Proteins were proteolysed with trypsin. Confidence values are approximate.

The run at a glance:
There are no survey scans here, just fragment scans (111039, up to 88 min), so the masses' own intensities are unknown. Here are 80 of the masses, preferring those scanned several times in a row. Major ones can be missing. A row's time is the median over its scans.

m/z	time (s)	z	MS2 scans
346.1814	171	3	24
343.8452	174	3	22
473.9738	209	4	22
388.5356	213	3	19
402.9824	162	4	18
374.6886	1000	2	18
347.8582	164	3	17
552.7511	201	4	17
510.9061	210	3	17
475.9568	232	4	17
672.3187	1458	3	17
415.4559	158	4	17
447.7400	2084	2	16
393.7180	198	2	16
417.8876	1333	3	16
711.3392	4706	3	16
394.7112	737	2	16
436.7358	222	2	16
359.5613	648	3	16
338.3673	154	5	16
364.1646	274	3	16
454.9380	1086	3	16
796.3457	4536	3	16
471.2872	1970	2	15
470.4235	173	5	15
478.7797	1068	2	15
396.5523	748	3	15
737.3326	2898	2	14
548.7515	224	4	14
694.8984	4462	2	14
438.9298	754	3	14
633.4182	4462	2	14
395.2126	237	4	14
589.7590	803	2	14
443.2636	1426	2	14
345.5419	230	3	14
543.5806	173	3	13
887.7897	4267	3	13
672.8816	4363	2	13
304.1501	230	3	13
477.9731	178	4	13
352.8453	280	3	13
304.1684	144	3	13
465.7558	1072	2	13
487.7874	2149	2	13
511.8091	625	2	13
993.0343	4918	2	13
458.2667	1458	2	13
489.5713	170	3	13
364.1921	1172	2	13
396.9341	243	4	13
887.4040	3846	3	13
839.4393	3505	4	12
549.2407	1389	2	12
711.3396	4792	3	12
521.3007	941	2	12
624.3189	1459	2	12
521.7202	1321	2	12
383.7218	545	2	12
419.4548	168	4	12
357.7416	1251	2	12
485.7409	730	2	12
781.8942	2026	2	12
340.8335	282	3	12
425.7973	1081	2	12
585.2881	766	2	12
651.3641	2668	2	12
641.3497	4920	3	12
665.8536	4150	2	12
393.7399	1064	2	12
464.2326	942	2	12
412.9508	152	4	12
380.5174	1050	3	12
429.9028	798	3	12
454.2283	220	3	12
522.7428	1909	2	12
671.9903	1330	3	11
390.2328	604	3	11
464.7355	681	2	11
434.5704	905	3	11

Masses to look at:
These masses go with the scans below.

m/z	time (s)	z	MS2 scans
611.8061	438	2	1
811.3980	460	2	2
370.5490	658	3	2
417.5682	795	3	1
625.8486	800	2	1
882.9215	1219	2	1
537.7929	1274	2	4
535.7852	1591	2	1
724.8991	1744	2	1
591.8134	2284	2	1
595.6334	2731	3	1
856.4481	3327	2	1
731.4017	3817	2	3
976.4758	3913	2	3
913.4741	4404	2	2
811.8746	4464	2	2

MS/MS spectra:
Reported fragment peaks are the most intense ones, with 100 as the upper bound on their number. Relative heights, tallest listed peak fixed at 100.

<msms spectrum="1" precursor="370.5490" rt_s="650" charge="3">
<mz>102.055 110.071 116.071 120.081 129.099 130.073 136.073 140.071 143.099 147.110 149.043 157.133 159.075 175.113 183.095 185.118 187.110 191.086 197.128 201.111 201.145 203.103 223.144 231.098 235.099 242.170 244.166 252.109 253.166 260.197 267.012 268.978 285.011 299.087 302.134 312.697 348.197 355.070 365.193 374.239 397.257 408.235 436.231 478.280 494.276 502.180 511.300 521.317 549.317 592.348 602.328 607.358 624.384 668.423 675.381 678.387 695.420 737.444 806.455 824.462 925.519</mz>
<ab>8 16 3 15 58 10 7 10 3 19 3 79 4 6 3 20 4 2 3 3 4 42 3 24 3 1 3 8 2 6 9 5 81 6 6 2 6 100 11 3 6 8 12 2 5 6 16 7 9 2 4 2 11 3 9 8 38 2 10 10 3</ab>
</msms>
Assigned peaks:
102.055  Imm-E
110.071  Imm-H
147.110  y1
157.133  a2
260.197  y2
302.134  internal-TEA
312.697  y5++
365.193  internal-INH
397.257  y3
436.231  internal-AINH
478.280  internal-INHI
494.276  y4-NH3
511.300  y4
607.358  y5-NH3
624.384  y5
678.387  y6-NH3
695.420  y6
806.455  y7-H2O
824.462  y7
925.519  y8
What it could be:
1. AITEAINHIK - high, 99%

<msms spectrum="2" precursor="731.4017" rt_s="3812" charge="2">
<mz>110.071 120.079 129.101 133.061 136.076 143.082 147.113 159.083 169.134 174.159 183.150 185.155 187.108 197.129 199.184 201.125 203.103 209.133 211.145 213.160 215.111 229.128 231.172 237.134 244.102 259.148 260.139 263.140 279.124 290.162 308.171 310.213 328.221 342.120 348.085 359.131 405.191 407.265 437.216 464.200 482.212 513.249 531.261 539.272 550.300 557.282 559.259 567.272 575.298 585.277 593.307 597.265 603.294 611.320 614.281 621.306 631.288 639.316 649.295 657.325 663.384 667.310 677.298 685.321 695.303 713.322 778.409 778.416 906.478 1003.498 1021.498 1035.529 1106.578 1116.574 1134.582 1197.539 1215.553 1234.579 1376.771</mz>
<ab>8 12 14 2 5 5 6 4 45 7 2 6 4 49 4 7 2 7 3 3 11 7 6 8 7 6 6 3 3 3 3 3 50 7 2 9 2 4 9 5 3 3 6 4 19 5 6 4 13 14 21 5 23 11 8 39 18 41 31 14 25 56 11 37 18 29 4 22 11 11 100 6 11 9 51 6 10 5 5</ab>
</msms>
Assigned peaks:
110.071  Imm-H
213.160  y2-H2O
231.172  y2
237.134  b2
290.162  b3-H2O
308.171  b3
310.213  y3-H2O
328.221  y3
437.216  b4
550.300  b5
663.384  b6
778.409  b7
906.478  b8
1003.498  b9-H2O
1021.498  b9
1116.574  b10-H2O
1134.582  b10
What it could be:
1. HVAELLDQDLPVL - high, 99%

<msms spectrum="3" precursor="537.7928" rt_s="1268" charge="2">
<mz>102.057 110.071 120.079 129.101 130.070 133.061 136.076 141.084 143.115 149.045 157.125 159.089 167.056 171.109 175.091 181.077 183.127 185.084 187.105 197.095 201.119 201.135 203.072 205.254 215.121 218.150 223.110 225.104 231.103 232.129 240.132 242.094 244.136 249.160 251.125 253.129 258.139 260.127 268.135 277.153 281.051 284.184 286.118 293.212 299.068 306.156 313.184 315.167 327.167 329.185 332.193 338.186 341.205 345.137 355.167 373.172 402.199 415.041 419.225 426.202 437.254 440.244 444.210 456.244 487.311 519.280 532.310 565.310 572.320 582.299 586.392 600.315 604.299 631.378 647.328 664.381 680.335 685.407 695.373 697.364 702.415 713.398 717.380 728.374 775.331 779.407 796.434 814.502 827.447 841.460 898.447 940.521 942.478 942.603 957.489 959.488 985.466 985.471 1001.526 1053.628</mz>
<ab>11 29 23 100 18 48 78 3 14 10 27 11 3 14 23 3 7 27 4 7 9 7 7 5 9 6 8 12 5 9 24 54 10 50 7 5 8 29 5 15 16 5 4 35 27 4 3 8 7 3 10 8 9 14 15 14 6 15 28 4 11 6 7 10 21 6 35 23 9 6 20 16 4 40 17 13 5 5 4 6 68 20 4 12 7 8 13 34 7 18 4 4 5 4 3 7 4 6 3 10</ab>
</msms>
Assigned peaks:
218.150  y2
315.167  y3-NH3
332.193  y3
373.172  b4
402.199  y4-NH3
419.225  y4
426.202  b5-H2O
444.210  b5
532.310  y5
631.378  y6
702.415  y7
What it could be:
1. DSGLAVISNAK - high, 99%

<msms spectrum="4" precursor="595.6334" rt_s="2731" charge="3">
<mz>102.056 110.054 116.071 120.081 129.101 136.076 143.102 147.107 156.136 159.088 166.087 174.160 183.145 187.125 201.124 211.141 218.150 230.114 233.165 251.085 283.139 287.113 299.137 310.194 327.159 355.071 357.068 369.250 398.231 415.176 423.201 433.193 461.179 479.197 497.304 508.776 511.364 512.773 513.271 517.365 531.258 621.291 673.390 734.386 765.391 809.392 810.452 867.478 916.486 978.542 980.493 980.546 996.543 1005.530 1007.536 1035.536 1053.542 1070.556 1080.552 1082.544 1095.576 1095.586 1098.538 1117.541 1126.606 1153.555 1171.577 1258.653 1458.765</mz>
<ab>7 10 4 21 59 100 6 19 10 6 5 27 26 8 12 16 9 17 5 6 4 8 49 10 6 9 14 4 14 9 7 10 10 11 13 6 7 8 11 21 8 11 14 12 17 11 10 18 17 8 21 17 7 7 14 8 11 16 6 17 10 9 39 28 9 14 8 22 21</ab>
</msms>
Assigned peaks:
136.076  Imm-Y
201.124  y2-NH3
218.150  y2
299.137  a2
423.201  internal-DIGH
673.390  y7
810.452  y8
867.478  y9
980.546  y10
1095.576  y11
1258.653  y12
1458.765  y14
What it could be:
1. YYSIYDIGHDAVGLAK - high, 99%

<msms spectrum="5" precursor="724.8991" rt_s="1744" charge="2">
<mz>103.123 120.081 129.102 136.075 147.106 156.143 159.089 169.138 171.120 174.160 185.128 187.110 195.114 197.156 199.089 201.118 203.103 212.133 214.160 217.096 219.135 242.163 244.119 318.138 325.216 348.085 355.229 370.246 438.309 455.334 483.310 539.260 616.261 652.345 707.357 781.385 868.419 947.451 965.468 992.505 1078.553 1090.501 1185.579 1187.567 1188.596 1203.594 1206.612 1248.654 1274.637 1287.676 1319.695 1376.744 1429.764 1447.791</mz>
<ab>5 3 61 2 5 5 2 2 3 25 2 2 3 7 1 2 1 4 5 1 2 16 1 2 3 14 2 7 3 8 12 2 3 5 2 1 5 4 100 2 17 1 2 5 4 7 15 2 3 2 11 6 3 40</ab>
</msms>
Assigned peaks:
136.075  Imm-Y
370.246  b3
539.260  y5
652.345  y6
781.385  y7
868.419  y8
947.451  y9-H2O
965.468  y9
1078.553  y10
1188.596  y11-H2O
1206.612  y11
1319.695  y12
1447.791  p
What it could be:
1. KLQIPSELGYGSR picked at isotope +1 - high, 99%

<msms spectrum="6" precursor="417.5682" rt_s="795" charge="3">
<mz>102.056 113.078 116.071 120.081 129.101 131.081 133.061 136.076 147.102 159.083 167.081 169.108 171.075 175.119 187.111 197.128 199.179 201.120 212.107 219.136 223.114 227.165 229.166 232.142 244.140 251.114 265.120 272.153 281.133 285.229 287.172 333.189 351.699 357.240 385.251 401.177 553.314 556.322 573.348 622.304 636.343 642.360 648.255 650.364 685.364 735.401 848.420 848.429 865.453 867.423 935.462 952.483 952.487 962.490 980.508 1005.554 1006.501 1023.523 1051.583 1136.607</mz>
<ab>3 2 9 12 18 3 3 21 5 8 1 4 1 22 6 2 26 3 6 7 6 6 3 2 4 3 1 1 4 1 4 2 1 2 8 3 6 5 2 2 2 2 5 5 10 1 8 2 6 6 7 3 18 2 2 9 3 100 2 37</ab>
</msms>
Assigned peaks:
102.056  Imm-E
136.076  Imm-Y
175.119  y1
199.179  a2
351.699  y5++
556.322  y4-NH3
573.348  y4
685.364  y5-NH3
848.429  y6-NH3
865.453  y6
935.462  y7-NH3
952.483  y7
1006.501  y8-NH3
1023.523  y8
1136.607  y9
What it could be:
1. IIASYEELRR picked at isotope +1 - high, 99%

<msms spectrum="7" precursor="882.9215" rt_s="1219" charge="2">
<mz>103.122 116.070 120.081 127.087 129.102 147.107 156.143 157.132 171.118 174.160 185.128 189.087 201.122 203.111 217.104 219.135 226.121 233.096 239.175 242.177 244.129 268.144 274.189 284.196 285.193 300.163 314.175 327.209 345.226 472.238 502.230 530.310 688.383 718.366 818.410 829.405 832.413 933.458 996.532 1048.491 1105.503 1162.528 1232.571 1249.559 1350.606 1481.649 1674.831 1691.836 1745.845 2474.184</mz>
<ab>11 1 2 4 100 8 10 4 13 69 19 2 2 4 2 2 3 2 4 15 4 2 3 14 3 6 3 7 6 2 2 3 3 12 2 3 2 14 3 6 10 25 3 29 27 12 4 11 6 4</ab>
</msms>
Assigned peaks:
157.132  a2
185.128  b2
274.189  y2
284.196  b3
345.226  y3
530.310  y5
718.366  y7
829.405  y8-NH3
933.458  y9
1048.491  y10
1105.503  y11
1162.528  y12
1249.559  y13
1350.606  y14
1481.649  y15
What it could be:
1. IAVMTSGGDSQGMNAAVR - high, 99%

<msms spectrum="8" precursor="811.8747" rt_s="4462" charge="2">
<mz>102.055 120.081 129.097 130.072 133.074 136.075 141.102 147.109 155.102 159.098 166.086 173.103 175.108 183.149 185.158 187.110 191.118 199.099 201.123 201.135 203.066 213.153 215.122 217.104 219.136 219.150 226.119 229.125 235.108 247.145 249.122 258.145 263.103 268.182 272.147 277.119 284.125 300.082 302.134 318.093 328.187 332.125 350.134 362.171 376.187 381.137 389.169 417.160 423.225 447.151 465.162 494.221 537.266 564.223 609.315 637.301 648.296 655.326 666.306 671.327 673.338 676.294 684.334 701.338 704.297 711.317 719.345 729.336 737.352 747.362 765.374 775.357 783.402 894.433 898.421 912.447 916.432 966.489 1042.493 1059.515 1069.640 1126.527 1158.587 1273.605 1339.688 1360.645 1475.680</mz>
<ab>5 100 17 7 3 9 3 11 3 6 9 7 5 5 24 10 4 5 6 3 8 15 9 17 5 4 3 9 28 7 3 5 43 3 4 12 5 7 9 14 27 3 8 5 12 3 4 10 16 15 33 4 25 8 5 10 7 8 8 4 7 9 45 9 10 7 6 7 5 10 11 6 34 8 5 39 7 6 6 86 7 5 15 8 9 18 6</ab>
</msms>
Assigned peaks:
102.055  Imm-E
120.081  Imm-F
203.066  internal-DS
219.150  internal-VF-CO
235.108  a2
247.145  internal-VF
249.122  internal-FE-CO
258.145  y2-H2O
263.103  b2
277.119  internal-FE
284.125  internal-SDV-H2O
300.082  internal-DSD-H2O
302.134  internal-SDV
318.093  internal-DSD
332.125  b3-H2O
350.134  b3
362.171  internal-DVF
376.187  internal-VFE
417.160  internal-DSDV
423.225  y3
447.151  b4-H2O
465.162  b4
537.266  y4
564.223  b5
637.301  y10++
684.334  y5
729.336  y12-H2O++
783.402  y6
894.433  y7-H2O
912.447  y7
1042.493  y8-NH3
1059.515  y8
1158.587  y9
1273.605  y10
1360.645  y11
1475.680  y12
What it could be:
1. FDSDVFEVFNFEK - high, 99%

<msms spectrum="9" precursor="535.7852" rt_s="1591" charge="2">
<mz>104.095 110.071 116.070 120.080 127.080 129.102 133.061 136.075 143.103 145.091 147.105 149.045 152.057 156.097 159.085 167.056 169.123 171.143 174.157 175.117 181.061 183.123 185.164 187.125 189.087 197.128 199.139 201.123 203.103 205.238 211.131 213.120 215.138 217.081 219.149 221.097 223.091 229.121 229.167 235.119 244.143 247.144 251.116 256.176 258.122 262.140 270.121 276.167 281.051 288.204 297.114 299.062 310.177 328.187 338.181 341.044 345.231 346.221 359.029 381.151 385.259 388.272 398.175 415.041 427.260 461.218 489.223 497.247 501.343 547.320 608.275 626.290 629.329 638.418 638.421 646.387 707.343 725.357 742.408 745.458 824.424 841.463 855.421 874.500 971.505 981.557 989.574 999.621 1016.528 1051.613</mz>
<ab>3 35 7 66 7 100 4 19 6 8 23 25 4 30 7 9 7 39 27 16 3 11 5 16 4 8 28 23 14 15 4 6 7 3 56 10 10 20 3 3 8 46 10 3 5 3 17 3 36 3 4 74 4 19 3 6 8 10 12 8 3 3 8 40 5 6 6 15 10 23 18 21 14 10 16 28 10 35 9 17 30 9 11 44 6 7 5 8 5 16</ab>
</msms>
Assigned peaks:
110.071  Imm-H
120.080  Imm-F
219.149  a2
247.144  b2
270.121  y3
310.177  internal-VVE-H2O
328.187  internal-VVE
381.151  y4-NH3
398.175  y4
497.247  y5
608.275  y6-H2O
626.290  y6
707.343  y7-H2O
725.357  y7
824.424  y8
971.505  y9
What it could be:
1. VFVVEVQGGH - high, 99%

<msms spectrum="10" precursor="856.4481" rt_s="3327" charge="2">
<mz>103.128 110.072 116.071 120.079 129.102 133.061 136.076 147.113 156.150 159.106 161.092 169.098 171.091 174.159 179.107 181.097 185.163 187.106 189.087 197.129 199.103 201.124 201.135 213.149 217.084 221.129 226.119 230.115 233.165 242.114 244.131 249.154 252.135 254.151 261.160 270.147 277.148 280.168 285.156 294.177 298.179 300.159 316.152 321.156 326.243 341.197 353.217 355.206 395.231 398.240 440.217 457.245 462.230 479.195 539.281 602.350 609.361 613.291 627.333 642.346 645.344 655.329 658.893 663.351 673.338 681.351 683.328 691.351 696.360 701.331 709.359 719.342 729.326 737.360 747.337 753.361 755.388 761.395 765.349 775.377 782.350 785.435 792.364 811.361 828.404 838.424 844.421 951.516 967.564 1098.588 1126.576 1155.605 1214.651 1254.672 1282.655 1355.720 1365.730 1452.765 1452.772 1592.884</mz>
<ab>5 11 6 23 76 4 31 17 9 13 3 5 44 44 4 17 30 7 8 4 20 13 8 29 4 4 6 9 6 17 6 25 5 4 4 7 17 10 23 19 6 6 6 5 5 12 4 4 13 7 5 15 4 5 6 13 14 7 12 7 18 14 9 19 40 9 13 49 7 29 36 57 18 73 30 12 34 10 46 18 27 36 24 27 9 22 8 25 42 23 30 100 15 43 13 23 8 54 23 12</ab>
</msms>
Assigned peaks:
120.079  Imm-F
129.102  y1-H2O
147.113  y1
161.092  a2
189.087  b2
242.114  b3-H2O
252.135  internal-APT-H2O
270.147  internal-APT
280.168  internal-PTV-H2O
298.179  internal-PTV
395.231  y3
440.217  b5-H2O
539.281  b6-H2O
609.361  y5
951.516  y8
1098.588  y9
1155.605  y10
1254.672  y11
1355.720  y12
1452.772  y13
What it could be:
1. TSAPTVGFNVETLTFK - high, 99%

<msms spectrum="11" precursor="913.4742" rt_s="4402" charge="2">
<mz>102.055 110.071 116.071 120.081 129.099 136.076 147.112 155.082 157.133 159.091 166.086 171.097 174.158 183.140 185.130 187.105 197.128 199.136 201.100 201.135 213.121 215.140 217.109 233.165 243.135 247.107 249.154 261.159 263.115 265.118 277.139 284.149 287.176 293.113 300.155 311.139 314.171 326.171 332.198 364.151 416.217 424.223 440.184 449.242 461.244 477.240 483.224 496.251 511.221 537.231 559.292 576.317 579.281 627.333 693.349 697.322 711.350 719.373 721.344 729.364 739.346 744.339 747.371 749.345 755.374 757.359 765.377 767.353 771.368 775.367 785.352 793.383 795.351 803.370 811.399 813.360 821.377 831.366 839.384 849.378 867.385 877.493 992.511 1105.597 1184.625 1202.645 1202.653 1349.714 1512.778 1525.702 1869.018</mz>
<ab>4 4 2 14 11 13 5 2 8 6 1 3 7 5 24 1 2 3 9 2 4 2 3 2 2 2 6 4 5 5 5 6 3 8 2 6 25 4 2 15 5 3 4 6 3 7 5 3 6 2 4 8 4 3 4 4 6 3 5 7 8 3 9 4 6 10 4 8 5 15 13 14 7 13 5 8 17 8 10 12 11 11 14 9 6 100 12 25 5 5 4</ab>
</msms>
Assigned peaks:
102.055  Imm-E
120.081  Imm-F
136.076  Imm-Y
147.112  y1
157.133  a2
185.130  b2
314.171  b3
326.171  internal-PLD
364.151  internal-AEY
440.184  internal-EYF
449.242  a4
477.240  b4
511.221  internal-AEYF
537.231  internal-EYFP
559.292  y5-NH3
576.317  y5
627.333  internal-PLDSTI
721.344  b6
877.493  y8
992.511  y9
1105.597  y10
1184.625  y11-H2O
1202.645  y11
1349.714  y12
1512.778  y13
What it could be:
1. IAEYFPLDSTIQGMLK - high, 99%

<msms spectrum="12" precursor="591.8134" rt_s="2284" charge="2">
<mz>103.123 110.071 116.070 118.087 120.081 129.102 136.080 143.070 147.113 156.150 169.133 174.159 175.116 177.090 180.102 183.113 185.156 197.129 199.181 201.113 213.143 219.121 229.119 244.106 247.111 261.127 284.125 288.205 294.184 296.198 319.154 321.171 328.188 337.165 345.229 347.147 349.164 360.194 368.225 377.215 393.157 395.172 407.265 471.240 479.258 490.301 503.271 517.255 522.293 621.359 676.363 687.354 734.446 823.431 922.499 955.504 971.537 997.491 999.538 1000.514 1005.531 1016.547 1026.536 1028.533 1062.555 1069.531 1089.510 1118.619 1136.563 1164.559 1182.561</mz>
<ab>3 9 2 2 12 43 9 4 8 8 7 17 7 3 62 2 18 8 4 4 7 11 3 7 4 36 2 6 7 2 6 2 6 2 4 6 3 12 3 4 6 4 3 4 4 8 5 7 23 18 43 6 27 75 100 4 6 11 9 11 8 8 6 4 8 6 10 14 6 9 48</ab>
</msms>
Assigned peaks:
120.081  Imm-F
175.116  y1
197.129  b2-CH4SO
261.127  b2
296.198  b3-CH4SO
360.194  b3
377.215  y3
490.301  y4
676.363  y6
823.431  y7
922.499  y8
1005.531  y9-CH4SO
1069.531  y9
What it could be:
1. IM(ox)VFGEITTR - high, 99%

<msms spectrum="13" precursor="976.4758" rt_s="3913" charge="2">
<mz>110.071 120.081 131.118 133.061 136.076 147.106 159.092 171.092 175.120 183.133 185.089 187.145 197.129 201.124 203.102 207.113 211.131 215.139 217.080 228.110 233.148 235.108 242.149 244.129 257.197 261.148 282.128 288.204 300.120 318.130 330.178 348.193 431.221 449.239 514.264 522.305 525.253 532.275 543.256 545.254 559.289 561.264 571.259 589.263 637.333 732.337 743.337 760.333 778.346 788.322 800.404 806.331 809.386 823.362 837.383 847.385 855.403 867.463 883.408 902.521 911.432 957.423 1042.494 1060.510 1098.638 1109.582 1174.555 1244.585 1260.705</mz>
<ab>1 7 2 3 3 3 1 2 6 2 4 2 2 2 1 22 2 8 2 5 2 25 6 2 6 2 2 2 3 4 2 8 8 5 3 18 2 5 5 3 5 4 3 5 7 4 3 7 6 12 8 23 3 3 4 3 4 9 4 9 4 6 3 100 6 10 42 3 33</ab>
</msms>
Assigned peaks:
120.081  Imm-F
136.076  Imm-Y
175.120  y1
187.145  internal-IT-CO
197.129  internal-IT-H2O
203.102  internal-TT
207.113  a2
215.139  internal-IT
235.108  b2
288.204  y2
300.120  internal-TTD-H2O
318.130  internal-TTD
330.178  b3-H2O
348.193  b3
449.239  b4
522.305  y4
532.275  b5-H2O
637.333  y5
800.404  y6
1042.494  y8-H2O
1060.510  y8
1174.555  y9
What it could be:
1. SFITTDLNPYYDSFIR - high, 99%

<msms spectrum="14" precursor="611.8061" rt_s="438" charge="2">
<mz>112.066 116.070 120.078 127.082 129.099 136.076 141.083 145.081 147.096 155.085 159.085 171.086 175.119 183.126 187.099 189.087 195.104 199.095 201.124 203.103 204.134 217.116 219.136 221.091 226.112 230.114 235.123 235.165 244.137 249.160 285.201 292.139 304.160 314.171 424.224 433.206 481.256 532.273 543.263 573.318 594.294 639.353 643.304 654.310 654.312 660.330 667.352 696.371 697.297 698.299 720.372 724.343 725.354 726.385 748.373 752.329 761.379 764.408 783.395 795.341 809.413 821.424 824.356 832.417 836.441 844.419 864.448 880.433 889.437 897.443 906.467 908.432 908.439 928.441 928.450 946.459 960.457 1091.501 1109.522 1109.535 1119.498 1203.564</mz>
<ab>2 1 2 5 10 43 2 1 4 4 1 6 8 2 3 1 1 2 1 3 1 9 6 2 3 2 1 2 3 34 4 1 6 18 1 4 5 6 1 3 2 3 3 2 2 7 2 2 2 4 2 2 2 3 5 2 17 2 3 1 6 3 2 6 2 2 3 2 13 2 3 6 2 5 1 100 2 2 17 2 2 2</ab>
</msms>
Assigned peaks:
136.076  Imm-Y
175.119  y1
221.091  internal-YG
230.114  internal-TQ
249.160  a2
304.160  y2
433.206  y3
532.273  y4
643.304  y5-NH3
660.330  y5
761.379  y6
832.417  y7
889.437  y8
928.450  y9-H2O
946.459  y9
1109.522  y10
What it could be:
1. LYGGATQVEER - high, 99%

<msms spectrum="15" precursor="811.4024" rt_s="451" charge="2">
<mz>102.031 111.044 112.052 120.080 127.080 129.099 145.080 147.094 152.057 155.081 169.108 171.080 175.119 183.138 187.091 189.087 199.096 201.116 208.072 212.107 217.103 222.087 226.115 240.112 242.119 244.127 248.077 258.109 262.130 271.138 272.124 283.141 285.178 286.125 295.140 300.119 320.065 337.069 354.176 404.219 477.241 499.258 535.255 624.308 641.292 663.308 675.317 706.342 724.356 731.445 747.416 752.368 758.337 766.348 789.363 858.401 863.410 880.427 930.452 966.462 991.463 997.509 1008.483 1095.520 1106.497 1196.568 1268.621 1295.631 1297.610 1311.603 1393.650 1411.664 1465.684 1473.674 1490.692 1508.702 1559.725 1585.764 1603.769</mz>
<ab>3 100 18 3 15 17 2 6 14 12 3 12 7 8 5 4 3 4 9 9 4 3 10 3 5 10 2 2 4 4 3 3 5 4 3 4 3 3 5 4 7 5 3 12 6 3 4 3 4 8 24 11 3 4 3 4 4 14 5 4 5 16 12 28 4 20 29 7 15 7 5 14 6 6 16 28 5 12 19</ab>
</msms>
Assigned peaks:
120.080  Imm-F
175.119  y1
477.241  y4
624.308  y5
706.342  y12++
724.356  b7-H2O
752.368  y6
863.410  y7-NH3
880.427  y7
991.463  y8-NH3
1008.483  y8
1095.520  y9
1196.568  y10
1297.610  y11
1393.650  y12-H2O
1411.664  y12
1490.692  y13-H2O
1508.702  y13
What it could be:
1. LPNTTSQQQFSQSR - high, 99%

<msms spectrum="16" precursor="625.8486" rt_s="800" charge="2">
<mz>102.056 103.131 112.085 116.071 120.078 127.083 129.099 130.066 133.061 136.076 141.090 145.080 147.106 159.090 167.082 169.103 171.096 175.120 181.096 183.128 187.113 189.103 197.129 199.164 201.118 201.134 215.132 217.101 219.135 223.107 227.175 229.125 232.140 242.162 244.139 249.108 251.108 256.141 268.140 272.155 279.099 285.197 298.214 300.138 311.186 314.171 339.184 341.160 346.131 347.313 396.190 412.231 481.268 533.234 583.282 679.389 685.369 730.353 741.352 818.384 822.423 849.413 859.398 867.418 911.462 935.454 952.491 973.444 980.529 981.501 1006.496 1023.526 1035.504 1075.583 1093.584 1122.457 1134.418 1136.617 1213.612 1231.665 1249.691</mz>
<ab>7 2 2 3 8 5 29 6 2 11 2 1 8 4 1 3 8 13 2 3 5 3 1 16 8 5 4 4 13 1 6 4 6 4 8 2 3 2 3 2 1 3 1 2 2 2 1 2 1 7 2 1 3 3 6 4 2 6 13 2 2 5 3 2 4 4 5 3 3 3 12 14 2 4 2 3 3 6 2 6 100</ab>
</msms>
Assigned peaks:
102.056  Imm-E
136.076  Imm-Y
175.120  y1
227.175  b2
298.214  b3
685.369  y5-NH3
935.454  y7-NH3
952.491  y7
1006.496  y8-NH3
1023.526  y8
1075.583  b9
1136.617  y9
1249.691  p
What it could be:
1. IIASYEELRR picked at isotope +1 - low, 60%

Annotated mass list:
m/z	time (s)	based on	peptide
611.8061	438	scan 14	LYGGATQVEER
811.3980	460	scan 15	LPNTTSQQQFSQSR
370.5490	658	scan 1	AITEAINHIK
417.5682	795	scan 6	IIASYEELRR picked at isotope +1
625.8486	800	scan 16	IIASYEELRR picked at isotope +1 (uncertain)
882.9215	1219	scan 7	IAVMTSGGDSQGMNAAVR
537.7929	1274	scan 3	DSGLAVISNAK
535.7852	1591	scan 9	VFVVEVQGGH
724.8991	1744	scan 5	KLQIPSELGYGSR picked at isotope +1
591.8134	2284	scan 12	IM(ox)VFGEITTR
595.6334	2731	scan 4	YYSIYDIGHDAVGLAK
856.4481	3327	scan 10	TSAPTVGFNVETLTFK
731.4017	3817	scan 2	HVAELLDQDLPVL
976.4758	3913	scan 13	SFITTDLNPYYDSFIR
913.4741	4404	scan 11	IAEYFPLDSTIQGMLK
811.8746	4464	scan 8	FDSDVFEVFNFEK